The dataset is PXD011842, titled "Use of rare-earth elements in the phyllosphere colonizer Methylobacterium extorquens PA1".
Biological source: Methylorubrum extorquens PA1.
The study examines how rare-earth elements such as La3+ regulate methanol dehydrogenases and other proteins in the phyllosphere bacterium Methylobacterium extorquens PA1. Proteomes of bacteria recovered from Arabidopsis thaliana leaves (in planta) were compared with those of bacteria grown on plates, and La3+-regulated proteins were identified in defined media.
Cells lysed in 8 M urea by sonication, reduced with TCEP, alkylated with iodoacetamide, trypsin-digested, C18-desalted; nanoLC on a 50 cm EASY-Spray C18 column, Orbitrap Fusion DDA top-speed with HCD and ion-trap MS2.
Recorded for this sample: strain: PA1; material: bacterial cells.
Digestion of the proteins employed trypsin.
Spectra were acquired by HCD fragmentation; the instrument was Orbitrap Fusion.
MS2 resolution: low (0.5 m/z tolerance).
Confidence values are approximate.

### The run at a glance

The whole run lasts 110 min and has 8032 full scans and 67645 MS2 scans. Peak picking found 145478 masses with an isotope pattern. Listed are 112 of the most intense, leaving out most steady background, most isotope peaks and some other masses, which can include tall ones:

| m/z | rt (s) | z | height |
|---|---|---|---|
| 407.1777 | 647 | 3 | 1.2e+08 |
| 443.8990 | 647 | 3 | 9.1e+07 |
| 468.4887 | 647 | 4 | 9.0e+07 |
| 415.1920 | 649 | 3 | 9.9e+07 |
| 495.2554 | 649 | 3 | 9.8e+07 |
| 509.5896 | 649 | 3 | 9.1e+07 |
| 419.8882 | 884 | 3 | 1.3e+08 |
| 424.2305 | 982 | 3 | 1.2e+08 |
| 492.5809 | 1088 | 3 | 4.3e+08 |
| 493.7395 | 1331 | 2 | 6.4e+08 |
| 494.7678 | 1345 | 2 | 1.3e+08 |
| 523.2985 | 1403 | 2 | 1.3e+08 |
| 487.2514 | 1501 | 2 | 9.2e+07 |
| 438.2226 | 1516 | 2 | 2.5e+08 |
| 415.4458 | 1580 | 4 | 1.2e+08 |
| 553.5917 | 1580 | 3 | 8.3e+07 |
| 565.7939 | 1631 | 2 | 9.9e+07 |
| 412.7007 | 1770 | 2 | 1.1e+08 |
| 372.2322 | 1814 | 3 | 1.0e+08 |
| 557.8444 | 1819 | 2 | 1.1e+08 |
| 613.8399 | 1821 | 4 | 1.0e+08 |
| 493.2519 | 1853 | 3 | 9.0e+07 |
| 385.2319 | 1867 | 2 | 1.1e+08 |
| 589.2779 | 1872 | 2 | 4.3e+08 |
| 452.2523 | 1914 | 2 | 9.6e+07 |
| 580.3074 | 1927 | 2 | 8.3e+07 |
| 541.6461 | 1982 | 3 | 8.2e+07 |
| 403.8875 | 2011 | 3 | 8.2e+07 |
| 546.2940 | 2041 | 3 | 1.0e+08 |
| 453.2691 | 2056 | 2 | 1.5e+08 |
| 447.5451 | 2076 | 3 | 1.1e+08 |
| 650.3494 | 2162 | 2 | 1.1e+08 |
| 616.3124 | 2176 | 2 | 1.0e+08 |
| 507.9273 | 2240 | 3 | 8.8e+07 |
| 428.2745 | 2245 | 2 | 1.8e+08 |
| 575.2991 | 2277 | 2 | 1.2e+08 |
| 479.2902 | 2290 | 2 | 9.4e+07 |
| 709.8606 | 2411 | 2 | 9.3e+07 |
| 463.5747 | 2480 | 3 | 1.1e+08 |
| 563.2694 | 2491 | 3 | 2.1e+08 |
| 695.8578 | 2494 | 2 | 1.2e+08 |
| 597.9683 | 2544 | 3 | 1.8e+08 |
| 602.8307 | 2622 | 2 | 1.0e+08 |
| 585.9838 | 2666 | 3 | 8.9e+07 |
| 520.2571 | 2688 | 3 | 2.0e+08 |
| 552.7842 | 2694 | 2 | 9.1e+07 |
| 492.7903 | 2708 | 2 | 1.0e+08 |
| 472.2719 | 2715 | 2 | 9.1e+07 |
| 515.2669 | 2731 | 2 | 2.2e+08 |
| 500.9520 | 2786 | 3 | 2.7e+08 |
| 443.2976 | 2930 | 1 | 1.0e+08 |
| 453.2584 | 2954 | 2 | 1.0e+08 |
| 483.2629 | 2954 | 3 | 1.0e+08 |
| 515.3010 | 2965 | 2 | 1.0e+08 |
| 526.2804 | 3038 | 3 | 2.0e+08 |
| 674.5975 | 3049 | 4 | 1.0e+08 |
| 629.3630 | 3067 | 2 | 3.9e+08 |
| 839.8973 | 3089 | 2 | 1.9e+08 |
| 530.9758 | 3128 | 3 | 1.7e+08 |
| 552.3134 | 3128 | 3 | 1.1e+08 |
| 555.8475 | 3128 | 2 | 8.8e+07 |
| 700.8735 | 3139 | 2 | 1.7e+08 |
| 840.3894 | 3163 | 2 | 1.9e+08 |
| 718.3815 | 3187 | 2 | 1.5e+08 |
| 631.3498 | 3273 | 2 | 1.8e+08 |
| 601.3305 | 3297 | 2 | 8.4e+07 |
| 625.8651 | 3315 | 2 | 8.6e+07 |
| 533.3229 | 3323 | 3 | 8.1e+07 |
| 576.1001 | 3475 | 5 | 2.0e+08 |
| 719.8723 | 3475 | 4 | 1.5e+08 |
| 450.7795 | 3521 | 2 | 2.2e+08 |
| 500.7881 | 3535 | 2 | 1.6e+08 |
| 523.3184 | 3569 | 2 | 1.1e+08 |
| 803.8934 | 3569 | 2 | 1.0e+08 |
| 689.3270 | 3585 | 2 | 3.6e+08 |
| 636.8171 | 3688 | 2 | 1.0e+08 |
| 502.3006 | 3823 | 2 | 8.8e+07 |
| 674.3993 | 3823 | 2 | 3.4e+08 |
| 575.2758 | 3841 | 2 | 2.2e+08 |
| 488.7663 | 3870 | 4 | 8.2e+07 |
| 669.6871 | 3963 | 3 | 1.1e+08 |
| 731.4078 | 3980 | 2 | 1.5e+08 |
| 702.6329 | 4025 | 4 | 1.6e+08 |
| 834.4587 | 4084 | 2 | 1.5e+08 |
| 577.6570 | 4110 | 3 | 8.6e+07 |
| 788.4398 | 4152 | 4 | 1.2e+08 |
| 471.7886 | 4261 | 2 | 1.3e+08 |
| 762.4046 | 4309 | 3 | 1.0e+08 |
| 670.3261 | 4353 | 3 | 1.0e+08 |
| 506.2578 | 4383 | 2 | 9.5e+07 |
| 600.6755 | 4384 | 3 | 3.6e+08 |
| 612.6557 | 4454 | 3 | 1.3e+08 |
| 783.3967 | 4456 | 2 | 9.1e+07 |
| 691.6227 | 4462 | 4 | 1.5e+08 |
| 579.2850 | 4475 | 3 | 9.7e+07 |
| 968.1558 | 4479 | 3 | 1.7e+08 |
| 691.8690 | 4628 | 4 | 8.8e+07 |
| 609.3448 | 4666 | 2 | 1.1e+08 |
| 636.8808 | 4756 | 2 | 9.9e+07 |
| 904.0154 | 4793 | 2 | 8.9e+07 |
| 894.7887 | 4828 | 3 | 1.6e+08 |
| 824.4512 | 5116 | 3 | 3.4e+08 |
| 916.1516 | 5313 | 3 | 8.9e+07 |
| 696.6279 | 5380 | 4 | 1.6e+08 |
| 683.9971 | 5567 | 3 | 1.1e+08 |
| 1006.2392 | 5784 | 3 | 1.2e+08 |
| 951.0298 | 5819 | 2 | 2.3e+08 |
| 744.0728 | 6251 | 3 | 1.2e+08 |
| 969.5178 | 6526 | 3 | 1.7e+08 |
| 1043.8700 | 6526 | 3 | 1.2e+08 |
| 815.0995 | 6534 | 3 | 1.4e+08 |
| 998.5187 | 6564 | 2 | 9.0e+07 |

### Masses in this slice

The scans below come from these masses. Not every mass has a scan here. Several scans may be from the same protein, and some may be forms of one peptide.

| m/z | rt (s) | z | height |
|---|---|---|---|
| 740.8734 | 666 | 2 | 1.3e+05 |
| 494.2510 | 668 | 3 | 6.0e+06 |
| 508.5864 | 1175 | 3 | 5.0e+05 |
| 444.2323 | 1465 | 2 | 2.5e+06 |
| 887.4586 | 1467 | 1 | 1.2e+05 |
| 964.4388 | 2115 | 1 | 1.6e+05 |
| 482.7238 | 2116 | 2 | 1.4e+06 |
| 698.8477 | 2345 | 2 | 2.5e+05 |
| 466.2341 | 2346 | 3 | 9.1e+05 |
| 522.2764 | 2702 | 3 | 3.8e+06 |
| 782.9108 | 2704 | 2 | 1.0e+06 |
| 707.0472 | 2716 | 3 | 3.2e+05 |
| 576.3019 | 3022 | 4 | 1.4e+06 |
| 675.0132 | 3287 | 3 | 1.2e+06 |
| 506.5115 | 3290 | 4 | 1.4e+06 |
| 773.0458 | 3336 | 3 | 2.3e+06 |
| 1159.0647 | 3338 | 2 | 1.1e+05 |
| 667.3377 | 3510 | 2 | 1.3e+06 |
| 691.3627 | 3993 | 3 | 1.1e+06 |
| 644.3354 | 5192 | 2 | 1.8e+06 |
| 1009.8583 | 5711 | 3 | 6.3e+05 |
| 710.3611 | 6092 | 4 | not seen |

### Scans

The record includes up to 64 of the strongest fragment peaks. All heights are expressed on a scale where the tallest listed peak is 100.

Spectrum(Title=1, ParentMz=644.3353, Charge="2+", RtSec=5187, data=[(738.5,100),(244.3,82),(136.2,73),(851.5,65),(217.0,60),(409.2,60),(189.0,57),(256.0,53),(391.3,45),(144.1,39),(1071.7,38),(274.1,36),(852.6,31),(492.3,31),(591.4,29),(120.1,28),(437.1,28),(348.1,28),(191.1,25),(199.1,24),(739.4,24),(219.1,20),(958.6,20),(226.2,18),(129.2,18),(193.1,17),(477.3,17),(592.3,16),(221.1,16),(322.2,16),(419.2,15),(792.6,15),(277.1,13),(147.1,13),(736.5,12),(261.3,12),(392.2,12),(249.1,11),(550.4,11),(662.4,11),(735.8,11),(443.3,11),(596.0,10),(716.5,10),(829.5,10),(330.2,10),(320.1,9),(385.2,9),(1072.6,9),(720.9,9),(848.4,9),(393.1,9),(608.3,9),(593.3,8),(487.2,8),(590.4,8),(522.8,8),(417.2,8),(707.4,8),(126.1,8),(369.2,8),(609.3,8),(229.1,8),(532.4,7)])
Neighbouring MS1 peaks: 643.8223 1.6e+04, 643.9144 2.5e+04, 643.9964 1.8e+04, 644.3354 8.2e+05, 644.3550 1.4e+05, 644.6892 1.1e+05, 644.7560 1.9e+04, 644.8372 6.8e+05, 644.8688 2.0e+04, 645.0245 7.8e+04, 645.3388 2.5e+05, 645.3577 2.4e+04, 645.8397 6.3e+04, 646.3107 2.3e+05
Proposed peptides:
* DTGYLFVTFPK	near certain, 99%
Protein: Invasion associated locus b family protein (KEC54_18135, A0AAX3WA76, Methylorubrum extorquens)
Fragment matches:
* 120.1 = F immonium
* 129.2 = y1-H2O
* 136.2 = Y immonium
* 147.1 = y1
* 189.0 = a2
* 199.1 = b2-H2O
* 217.0 = b2
* 226.2 = y2-H2O
* 244.3 = y2
* 256.0 = b3-H2O
* 274.1 = b3
* 391.3 = y3
* 392.2 = y3 isotope
* 409.2 = a4
* 417.2 = y7-H2O++
* 419.2 = b4-H2O
* 437.1 = b4
* 492.3 = y4
* 532.4 = b5-H2O
* 550.4 = b5
* 591.4 = y5
* 738.5 = y6
* 739.4 = y6 isotope
* 851.5 = y7
* 852.6 = y7 isotope
* 1071.7 = y9
* 1072.6 = y9 isotope

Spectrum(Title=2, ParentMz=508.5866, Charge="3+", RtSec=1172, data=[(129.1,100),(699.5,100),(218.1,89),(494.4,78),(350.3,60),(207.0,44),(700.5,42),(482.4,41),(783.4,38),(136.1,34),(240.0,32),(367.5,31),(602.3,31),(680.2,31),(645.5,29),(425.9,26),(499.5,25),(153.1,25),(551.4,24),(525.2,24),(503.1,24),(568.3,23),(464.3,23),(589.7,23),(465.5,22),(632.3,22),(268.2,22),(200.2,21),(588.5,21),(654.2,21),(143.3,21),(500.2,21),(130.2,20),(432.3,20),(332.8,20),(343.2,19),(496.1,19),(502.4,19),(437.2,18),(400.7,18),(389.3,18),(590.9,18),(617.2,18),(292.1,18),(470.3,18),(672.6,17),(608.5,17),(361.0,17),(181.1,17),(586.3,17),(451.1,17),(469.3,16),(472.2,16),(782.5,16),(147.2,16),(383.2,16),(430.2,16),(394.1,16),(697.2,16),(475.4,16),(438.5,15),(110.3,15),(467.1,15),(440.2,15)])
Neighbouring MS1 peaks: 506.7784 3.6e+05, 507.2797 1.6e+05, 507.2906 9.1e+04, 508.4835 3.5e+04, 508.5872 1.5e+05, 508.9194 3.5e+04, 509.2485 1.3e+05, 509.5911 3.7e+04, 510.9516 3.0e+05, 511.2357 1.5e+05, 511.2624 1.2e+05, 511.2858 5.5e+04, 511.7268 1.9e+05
Proposed peptides:
* (+43.01)-HGASGDEKPGLVDAK	likely, 80%
Protein: 2-hydroxyhepta-2,4-diene-1,7-dioate isomerase (BK022_11600, A0A1S1P5R6, Methylorubrum extorquens), if the peptide is right
Fragment matches:
* 129.1 = y1-H2O
* 147.2 = y1
* 153.1 = a1
* 181.1 = b1
* 200.2 = y2-H2O
* 218.1 = y2
* 350.3 = y7++
* 432.3 = y4
* 568.3 = b6
* 602.3 = y6
* 608.5 = y12++
* 654.2 = b13++
* 672.6 = y14++
* 697.2 = b7
* 699.5 = y7
* 700.5 = y7 isotope

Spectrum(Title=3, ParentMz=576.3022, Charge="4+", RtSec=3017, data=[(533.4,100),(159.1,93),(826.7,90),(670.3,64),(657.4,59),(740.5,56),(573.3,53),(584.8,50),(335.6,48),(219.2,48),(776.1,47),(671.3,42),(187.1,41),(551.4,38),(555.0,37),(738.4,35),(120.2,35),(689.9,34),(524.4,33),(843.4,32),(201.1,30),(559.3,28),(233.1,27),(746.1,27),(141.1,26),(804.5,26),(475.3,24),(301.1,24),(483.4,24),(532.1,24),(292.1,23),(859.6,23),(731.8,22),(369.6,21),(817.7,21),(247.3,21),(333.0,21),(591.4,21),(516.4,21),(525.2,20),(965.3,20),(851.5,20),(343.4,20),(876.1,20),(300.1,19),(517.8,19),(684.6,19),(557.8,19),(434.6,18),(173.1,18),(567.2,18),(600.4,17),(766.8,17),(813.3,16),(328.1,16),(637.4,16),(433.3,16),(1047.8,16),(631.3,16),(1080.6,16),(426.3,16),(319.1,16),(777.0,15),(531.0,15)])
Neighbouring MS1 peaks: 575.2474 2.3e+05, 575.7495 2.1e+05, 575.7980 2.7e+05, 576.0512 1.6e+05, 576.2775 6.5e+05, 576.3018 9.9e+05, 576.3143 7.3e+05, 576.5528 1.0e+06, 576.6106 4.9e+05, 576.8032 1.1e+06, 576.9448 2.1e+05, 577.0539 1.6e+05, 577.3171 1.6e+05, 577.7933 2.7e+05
Proposed peptides: no peptide assigned

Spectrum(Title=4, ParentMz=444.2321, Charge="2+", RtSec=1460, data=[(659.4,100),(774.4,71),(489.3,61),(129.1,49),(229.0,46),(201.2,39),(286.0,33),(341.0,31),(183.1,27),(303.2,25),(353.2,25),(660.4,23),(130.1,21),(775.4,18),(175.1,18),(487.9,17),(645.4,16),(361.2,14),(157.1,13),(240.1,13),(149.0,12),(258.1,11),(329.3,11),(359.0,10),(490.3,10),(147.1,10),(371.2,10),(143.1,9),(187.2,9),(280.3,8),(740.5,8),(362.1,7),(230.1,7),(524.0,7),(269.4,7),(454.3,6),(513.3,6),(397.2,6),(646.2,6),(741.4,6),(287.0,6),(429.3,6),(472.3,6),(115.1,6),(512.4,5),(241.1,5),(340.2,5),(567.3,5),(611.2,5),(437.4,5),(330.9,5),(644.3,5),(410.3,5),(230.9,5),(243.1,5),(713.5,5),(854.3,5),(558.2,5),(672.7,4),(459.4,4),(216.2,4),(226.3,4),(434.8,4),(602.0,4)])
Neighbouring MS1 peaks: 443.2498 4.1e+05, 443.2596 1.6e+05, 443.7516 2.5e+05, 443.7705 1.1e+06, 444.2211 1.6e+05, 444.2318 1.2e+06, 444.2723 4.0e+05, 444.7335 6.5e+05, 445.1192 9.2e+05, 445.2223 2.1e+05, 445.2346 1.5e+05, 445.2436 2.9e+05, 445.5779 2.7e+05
Proposed peptides:
* IDGLGEQR	near certain, 99%
Protein: 2-hydroxyhepta-2,4-diene-1,7-dioate isomerase (BK022_11600, A0A1S1P5R6, Methylorubrum extorquens)
Fragment matches:
* 157.1 = y1-H2O
* 175.1 = y1
* 201.2 = a2
* 229.0 = b2
* 258.1 = a3
* 286.0 = b3
* 303.2 = y2
* 472.3 = y4-NH3
* 489.3 = y4
* 490.3 = y4 isotope
* 567.3 = b6-H2O
* 659.4 = y6
* 660.4 = y6 isotope
* 774.4 = y7
* 775.4 = y7 isotope

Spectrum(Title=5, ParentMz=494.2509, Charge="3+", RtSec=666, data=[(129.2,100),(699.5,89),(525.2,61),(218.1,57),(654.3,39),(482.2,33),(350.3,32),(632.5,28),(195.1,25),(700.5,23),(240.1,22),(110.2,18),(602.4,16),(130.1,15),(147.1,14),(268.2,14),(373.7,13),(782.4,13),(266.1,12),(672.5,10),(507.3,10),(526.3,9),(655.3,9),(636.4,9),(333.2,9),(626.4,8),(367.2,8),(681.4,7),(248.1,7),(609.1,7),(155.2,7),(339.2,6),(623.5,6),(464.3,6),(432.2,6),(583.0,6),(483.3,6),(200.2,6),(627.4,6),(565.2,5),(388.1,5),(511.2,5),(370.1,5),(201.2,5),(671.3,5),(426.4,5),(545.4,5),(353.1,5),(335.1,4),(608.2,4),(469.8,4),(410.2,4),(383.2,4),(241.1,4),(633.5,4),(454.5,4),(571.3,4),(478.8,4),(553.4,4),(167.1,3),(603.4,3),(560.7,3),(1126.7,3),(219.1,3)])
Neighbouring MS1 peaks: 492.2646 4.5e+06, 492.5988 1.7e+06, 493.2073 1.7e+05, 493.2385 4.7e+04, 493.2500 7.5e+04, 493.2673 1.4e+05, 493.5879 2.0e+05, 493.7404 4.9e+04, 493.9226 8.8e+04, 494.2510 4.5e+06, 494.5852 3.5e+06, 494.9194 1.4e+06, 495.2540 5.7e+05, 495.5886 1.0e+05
Proposed peptides:
* HGASGDEKPGLVDAK	near certain, 99%
Protein: 2-hydroxyhepta-2,4-diene-1,7-dioate isomerase (BK022_11600, A0A1S1P5R6, Methylorubrum extorquens)
Fragment matches:
* 129.2 = y1-H2O
* 147.1 = y1
* 195.1 = b2
* 200.2 = y2-H2O
* 218.1 = y2
* 248.1 = b3-H2O
* 266.1 = b3
* 333.2 = y3
* 335.1 = b4-H2O
* 350.3 = y7++
* 353.1 = b4
* 410.2 = b5
* 432.2 = y4
* 469.8 = y9-H2O++
* 478.8 = y9++
* 507.3 = b6-H2O
* 525.2 = b6
* 526.3 = b6 isotope
* 545.4 = y5
* 602.4 = y6
* 603.4 = y6 isotope
* 608.2 = y12++
* 632.5 = b13++
* 654.3 = b7
* 655.3 = b7 isotope
* 672.5 = y14++
* 681.4 = y7-H2O
* 699.5 = y7
* 700.5 = y7 isotope
* 782.4 = b8

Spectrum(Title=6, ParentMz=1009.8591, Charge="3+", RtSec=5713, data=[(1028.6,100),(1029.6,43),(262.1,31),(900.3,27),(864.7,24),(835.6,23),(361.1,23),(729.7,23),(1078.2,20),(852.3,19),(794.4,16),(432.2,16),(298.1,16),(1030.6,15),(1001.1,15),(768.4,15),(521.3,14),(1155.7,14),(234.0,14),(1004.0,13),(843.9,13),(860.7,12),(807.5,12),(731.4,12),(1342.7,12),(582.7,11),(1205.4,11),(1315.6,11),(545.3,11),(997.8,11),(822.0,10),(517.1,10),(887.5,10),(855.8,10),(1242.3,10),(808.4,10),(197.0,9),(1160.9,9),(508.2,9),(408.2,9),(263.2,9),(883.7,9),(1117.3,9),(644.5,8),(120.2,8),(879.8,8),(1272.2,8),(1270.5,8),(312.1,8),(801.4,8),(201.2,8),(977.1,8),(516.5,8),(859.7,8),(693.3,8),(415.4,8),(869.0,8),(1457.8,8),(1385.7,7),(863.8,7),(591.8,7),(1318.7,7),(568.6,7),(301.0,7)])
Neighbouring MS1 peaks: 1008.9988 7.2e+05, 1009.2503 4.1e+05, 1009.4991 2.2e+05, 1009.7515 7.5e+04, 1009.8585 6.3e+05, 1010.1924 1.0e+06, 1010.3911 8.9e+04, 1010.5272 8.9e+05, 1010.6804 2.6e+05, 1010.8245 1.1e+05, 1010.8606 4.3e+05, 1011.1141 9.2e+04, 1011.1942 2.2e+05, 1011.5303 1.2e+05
Proposed peptides:
* NFVAIGLNYADHAAETGAAIPAEPIIFNK	very likely, 90%
Protein: 2-hydroxyhepta-2,4-diene-1,7-dioate isomerase (BK022_11600, A0A1S1P5R6, Methylorubrum extorquens)
Fragment matches:
* 120.2 = F immonium
* 234.0 = a2
* 262.1 = b2
* 361.1 = b3
* 408.2 = y3
* 432.2 = b4
* 521.3 = y4
* 545.3 = b5
* 729.7 = b14++
* 731.4 = y6
* 835.6 = b16-H2O++
* 863.8 = b17-H2O++
* 1004.0 = prec-H2O+++
* 1028.6 = y9
* 1029.6 = y9 isotope
* 1242.3 = y24++
* 1315.6 = b12
* 1457.8 = b14

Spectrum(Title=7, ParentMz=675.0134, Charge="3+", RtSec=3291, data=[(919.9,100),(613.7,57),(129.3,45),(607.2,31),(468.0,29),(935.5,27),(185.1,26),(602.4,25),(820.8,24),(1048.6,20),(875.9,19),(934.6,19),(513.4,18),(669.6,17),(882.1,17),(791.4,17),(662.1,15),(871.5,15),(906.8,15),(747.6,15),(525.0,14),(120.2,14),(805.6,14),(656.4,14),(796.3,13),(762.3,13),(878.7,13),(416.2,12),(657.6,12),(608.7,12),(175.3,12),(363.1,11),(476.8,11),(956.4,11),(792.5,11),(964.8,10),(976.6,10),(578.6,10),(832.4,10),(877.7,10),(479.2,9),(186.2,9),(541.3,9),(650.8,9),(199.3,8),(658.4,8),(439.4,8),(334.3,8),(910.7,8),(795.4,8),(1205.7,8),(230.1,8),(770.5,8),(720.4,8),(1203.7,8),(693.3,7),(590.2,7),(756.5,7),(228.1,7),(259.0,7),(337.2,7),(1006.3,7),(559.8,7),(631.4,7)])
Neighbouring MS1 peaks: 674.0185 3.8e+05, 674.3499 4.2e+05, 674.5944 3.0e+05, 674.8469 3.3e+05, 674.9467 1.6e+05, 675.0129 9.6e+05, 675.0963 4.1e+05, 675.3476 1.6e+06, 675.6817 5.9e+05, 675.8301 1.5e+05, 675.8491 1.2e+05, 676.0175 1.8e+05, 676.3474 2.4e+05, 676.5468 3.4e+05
Proposed peptides:
* GKPTQDDYALGGFADALKR	near certain, 99%
Protein: Invasion associated locus b family protein (KEC54_18135, A0AAX3WA76, Methylorubrum extorquens)
Fragment matches:
* 120.2 = F immonium
* 175.3 = y1
* 337.2 = y6++
* 416.2 = y3
* 439.4 = y8++
* 468.0 = y9++
* 559.8 = y11++
* 602.4 = y5 or b12++
* 613.7 = y17+++
* 656.4 = y18+++ or y6-NH3
* 747.6 = y14-H2O++
* 756.5 = y14++
* 877.7 = y8
* 910.7 = y17-H2O++
* 919.9 = y17++
* 934.6 = y9
* 976.6 = b9
* 1203.7 = b12

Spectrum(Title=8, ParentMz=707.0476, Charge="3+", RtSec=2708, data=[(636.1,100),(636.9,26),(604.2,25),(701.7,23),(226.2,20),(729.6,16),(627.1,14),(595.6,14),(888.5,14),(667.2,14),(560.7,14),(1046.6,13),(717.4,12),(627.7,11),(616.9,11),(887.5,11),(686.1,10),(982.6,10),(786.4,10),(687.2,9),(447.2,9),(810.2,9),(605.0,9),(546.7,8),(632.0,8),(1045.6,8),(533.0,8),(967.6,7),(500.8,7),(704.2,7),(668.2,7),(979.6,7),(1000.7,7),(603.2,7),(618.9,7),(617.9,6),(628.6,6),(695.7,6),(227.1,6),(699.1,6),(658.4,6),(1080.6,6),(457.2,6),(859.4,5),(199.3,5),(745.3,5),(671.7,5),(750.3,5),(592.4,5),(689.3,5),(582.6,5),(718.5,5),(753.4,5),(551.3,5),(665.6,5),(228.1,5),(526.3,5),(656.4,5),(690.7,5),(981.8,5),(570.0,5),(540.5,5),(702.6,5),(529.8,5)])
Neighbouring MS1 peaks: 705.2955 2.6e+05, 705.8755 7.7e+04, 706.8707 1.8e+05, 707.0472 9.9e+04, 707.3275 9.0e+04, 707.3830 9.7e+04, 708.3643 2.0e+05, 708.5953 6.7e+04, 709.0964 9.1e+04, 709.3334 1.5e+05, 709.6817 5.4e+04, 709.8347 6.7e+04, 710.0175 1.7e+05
Proposed peptides:
* RLAEVVGQEHLTGPDGALTR	very likely, 90%
Protein: Replication-associated recombination protein A (rarA, A0A2N9AH29, Methylorubrum extorquens)
Fragment matches:
* 500.8 = y10++
* 560.7 = b10++ or y11-H2O++
* 616.9 = b11++
* 717.4 = y14-H2O++
* 729.6 = y7
* 786.4 = y8
* 887.5 = y9
* 982.6 = b9
* 1000.7 = y10

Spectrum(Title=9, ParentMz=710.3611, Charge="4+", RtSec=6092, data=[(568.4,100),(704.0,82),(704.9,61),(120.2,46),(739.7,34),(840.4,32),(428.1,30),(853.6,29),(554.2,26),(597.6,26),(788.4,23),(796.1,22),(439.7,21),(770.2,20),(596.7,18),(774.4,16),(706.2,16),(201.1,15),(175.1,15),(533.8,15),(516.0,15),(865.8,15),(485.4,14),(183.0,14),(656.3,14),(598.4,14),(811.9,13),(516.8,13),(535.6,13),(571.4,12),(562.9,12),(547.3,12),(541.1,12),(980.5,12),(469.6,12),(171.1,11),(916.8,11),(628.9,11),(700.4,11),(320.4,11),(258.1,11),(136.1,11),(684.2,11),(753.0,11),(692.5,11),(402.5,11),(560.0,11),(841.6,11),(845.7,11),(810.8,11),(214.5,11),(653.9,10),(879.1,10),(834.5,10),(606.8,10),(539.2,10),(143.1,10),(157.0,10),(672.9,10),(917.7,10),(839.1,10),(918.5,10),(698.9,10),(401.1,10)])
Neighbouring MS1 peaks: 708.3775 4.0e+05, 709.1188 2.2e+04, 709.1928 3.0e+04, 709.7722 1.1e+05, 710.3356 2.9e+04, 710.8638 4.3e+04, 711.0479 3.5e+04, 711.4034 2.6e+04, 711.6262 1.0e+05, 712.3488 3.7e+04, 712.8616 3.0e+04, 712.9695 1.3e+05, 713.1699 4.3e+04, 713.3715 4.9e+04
Proposed peptides:
* EAGLRPSFFQDIAPDLLDFYDPRR	near certain, 99%
Protein: Glycosyltransferase (BK022_03235, A0A1S1P906, Methylorubrum extorquens)
Fragment matches:
* 120.2 = F immonium
* 136.1 = Y immonium
* 175.1 = y1
* 183.0 = b2-H2O
* 201.1 = b2
* 258.1 = b3
* 428.1 = y3
* 704.0 = y11++
* 739.7 = y12++
* 796.1 = y13++
* 840.4 = b8-H2O
* 841.6 = b8-H2O isotope
* 853.6 = y6 or y14++

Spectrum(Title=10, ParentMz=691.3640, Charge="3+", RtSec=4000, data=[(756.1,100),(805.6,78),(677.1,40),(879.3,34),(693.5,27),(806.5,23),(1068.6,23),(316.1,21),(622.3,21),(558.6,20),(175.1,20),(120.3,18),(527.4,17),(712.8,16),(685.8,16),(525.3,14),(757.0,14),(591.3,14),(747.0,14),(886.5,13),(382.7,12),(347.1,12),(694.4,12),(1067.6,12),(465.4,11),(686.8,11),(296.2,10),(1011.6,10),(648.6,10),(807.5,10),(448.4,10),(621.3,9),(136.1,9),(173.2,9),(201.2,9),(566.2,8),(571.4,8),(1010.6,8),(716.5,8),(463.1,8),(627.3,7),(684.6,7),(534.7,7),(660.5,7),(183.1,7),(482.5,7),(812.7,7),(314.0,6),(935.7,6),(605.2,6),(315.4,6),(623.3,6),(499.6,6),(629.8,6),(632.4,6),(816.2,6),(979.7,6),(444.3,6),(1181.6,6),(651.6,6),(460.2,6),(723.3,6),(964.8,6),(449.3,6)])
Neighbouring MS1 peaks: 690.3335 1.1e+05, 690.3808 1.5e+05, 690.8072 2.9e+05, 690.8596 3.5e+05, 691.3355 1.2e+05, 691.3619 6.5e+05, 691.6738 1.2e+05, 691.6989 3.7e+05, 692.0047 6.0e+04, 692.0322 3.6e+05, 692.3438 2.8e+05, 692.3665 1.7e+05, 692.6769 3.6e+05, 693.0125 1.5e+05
Proposed peptides:
* SDLFVSAGLETGAPRPLADR	near certain, 98%
Protein: Replication-associated recombination protein A (rarA, A0A2N9AH29, Methylorubrum extorquens)
Fragment matches:
* 120.3 = F immonium
* 175.1 = y1
* 316.1 = b3
* 448.4 = y8++
* 463.1 = b4
* 527.4 = y10++
* 571.4 = y5
* 621.3 = a6
* 648.6 = y12++
* 677.1 = y13++
* 712.8 = y14++
* 747.0 = y15-H2O++
* 756.1 = y15++
* 805.6 = y16++
* 879.3 = y17++

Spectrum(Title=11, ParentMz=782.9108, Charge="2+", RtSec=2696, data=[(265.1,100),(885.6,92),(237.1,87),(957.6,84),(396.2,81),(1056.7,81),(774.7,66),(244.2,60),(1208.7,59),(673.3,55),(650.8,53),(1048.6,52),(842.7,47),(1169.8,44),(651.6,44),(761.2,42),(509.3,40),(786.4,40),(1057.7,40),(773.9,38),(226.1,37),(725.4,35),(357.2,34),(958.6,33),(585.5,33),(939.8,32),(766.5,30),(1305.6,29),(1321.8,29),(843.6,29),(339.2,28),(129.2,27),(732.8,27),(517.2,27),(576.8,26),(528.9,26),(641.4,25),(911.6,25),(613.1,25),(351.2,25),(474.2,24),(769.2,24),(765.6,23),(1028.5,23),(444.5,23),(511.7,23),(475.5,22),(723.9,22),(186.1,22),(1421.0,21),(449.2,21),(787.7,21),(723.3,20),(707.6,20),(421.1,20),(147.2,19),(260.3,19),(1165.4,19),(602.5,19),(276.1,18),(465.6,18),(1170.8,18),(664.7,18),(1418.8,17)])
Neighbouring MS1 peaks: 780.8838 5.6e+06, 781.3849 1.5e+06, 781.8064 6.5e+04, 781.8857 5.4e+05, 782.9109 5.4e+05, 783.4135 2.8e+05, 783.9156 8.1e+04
Proposed peptides:
* DKLC(+57.02)YVIAQPTTR	near certain, 99%
Protein: Invasion associated locus b family protein (KEC54_18135, A0AAX3WA76, Methylorubrum extorquens)
Fragment matches:
* 226.1 = b2-H2O
* 244.2 = b2
* 276.1 = y2
* 339.2 = b3-H2O
* 357.2 = b3
* 474.2 = y4
* 517.2 = b4
* 602.5 = y5
* 673.3 = y6
* 725.4 = y12++
* 773.9 = prec-H2O++
* 786.4 = y7
* 885.6 = y8
* 1048.6 = y9
* 1208.7 = y10
* 1321.8 = y11

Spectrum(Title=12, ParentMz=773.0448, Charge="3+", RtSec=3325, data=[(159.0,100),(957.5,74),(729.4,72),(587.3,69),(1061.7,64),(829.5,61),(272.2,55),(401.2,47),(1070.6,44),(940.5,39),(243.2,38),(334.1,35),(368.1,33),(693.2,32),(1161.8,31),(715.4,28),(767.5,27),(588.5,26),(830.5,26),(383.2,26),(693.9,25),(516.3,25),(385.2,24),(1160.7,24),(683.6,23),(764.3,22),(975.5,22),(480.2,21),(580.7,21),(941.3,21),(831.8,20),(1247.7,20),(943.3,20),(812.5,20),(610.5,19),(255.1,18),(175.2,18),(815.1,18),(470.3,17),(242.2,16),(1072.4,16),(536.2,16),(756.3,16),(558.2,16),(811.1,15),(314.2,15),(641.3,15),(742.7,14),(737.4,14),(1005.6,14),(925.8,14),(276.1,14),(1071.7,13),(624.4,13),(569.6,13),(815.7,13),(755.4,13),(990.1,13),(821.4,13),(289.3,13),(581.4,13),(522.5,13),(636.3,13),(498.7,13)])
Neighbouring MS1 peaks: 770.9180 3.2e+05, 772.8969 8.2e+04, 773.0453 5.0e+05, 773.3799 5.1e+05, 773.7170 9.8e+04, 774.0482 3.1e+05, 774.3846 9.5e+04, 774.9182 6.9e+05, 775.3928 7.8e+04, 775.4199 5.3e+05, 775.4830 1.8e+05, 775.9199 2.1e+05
Proposed peptides:
* YGLVAKDENAWIQNQADEPR	near certain, 99%
Protein: Invasion associated locus b family protein (KEC54_18135, A0AAX3WA76, Methylorubrum extorquens)
Fragment matches:
* 159.0 = W immonium
* 175.2 = y1
* 255.1 = y2-NH3
* 272.2 = y2
* 334.1 = b3
* 383.2 = y3-H2O
* 401.2 = y3
* 516.3 = y4
* 522.5 = b10-H2O++
* 587.3 = y5
* 624.4 = b11++
* 715.4 = y6
* 729.4 = b7-H2O
* 829.5 = y7
* 830.5 = y7 isotope
* 943.3 = y16++
* 957.5 = y8
* 1061.7 = b10
* 1070.6 = y9
* 1071.7 = y9 isotope
* 1072.4 = b19++
* 1247.7 = b11

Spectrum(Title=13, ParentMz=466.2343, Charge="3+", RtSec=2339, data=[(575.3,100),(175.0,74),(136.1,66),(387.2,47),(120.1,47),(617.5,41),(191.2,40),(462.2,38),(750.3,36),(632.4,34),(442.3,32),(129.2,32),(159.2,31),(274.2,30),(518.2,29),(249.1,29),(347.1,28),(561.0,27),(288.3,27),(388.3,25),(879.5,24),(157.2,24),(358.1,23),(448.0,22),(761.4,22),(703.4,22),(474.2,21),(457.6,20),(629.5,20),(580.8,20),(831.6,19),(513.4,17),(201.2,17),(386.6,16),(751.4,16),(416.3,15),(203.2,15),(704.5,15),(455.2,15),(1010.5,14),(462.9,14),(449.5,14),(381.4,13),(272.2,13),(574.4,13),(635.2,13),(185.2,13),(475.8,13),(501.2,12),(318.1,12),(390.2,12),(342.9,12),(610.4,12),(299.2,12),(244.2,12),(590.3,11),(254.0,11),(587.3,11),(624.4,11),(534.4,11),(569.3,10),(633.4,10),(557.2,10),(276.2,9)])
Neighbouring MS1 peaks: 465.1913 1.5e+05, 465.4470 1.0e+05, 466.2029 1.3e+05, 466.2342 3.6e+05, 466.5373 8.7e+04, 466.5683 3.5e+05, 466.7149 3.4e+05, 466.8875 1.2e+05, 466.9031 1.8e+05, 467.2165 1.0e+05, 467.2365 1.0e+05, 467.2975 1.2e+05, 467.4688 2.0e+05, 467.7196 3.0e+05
Proposed peptides:
* YLRSDDEMVLR	near certain, 99%
Protein: 2-hydroxyhepta-2,4-diene-1,7-dioate isomerase (BK022_11600, A0A1S1P5R6, Methylorubrum extorquens)
Fragment matches:
* 136.1 = Y immonium
* 175.0 = y1
* 249.1 = a2
* 288.3 = y2
* 318.1 = b5++
* 387.2 = y3
* 518.2 = y4
* 561.0 = y9++
* 617.5 = y10++
* 635.2 = b5
* 750.3 = b6
* 751.4 = b6 isotope
* 879.5 = b7
* 1010.5 = b8

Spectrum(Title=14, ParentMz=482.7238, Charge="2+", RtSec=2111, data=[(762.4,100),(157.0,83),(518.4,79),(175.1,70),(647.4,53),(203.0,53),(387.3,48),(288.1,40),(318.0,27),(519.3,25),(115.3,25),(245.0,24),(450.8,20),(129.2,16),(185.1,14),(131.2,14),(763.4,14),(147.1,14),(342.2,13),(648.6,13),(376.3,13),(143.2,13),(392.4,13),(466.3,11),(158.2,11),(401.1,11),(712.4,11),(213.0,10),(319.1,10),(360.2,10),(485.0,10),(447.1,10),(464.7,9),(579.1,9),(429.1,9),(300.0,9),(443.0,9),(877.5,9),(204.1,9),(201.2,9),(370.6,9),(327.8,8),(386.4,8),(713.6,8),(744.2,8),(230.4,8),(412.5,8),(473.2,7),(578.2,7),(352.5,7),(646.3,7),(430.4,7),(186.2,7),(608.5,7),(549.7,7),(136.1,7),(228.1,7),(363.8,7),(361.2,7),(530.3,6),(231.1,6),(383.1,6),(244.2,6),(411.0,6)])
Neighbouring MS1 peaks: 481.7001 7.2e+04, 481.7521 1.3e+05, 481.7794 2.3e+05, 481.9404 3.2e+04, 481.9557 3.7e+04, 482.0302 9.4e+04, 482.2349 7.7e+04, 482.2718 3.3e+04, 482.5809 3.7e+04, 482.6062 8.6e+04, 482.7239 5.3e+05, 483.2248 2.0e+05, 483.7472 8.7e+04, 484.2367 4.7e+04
Compared with scan 13, this peptide measures about 432.25 Da lighter. Recurring here: that scan's y1, y2, y3 and y4. Moved by the same mass: that scan's b5 to 203.0 (b2 here), b6 to 318.0 (b3 here), b7 to 447.1 (b4 here), b8 to 578.2 (b5 here).
Proposed peptides:
* SDDEMVLR	near certain, 99%
Protein: 2-hydroxyhepta-2,4-diene-1,7-dioate isomerase (BK022_11600, A0A1S1P5R6, Methylorubrum extorquens)
Fragment matches:
* 157.0 = y1-H2O
* 175.1 = y1
* 185.1 = b2-H2O
* 203.0 = b2
* 288.1 = y2
* 300.0 = b3-H2O
* 318.0 = b3
* 387.3 = y3
* 429.1 = b4-H2O
* 447.1 = b4
* 518.4 = y4
* 519.3 = y4 isotope
* 578.2 = b5
* 647.4 = y5
* 648.6 = y5 isotope
* 762.4 = y6
* 763.4 = y6 isotope
* 877.5 = y7

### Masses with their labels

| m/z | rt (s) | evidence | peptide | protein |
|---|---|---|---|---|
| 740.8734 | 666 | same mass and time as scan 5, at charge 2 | HGASGDEKPGLVDAK | 2-hydroxyhepta-2,4-diene-1,7-dioate isomerase (A0A1S1P5R6) |
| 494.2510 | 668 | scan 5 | HGASGDEKPGLVDAK | 2-hydroxyhepta-2,4-diene-1,7-dioate isomerase (A0A1S1P5R6) |
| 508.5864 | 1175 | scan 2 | (+43.01)-HGASGDEKPGLVDAK (uncertain) | 2-hydroxyhepta-2,4-diene-1,7-dioate isomerase (A0A1S1P5R6), if the peptide is right |
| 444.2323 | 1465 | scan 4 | IDGLGEQR | 2-hydroxyhepta-2,4-diene-1,7-dioate isomerase (A0A1S1P5R6) |
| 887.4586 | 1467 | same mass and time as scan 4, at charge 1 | IDGLGEQR | 2-hydroxyhepta-2,4-diene-1,7-dioate isomerase (A0A1S1P5R6) |
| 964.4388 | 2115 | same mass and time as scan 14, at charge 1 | SDDEMVLR | 2-hydroxyhepta-2,4-diene-1,7-dioate isomerase (A0A1S1P5R6) |
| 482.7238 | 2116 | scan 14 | SDDEMVLR | 2-hydroxyhepta-2,4-diene-1,7-dioate isomerase (A0A1S1P5R6) |
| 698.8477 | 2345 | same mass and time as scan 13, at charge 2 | YLRSDDEMVLR | 2-hydroxyhepta-2,4-diene-1,7-dioate isomerase (A0A1S1P5R6) |
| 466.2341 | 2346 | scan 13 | YLRSDDEMVLR | 2-hydroxyhepta-2,4-diene-1,7-dioate isomerase (A0A1S1P5R6) |
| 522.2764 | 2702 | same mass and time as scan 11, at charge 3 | DKLC(+57.02)YVIAQPTTR | Invasion associated locus b family protein (A0AAX3WA76) |
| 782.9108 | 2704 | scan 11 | DKLC(+57.02)YVIAQPTTR | Invasion associated locus b family protein (A0AAX3WA76) |
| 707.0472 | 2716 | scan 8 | RLAEVVGQEHLTGPDGALTR | rarA |
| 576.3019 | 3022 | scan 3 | unknown | - |
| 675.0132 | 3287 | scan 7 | GKPTQDDYALGGFADALKR | Invasion associated locus b family protein (A0AAX3WA76) |
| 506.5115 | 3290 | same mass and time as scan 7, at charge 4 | GKPTQDDYALGGFADALKR | Invasion associated locus b family protein (A0AAX3WA76) |
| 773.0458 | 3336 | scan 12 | YGLVAKDENAWIQNQADEPR | Invasion associated locus b family protein (A0AAX3WA76) |
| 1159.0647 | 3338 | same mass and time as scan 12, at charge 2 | YGLVAKDENAWIQNQADEPR | Invasion associated locus b family protein (A0AAX3WA76) |
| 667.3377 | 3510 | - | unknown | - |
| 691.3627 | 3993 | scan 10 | SDLFVSAGLETGAPRPLADR | rarA |
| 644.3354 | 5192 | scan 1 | DTGYLFVTFPK | Invasion associated locus b family protein (A0AAX3WA76) |
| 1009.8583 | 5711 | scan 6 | NFVAIGLNYADHAAETGAAIPAEPIIFNK | 2-hydroxyhepta-2,4-diene-1,7-dioate isomerase (A0A1S1P5R6) |
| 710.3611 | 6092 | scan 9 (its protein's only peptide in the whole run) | EAGLRPSFFQDIAPDLLDFYDPRR | Glycosyltransferase (A0A1S1P906) (rests on one peptide) |

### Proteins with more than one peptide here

- Scans 1, 7, 11 and 12: 4 peptides of Invasion associated locus b family protein (KEC54_18135, A0AAX3WA76, Methylorubrum extorquens). These scans cover residues 92-104, 112-122, 164-183 and 203-221 of its 227 residues.
- Scans 4, 5, 6, 13 and 14: 5 peptides of 2-hydroxyhepta-2,4-diene-1,7-dioate isomerase (BK022_11600, A0A1S1P5R6, Methylorubrum extorquens). These scans cover residues 6-20, 72-100 and 256-274 of its 294 residues. Scan 2 may belong here too.
- Scans 8 and 10: 2 peptides of Replication-associated recombination protein A (rarA, A0A2N9AH29, Methylorubrum extorquens). These scans cover residues 7-26 and 31-50 of its 442 residues.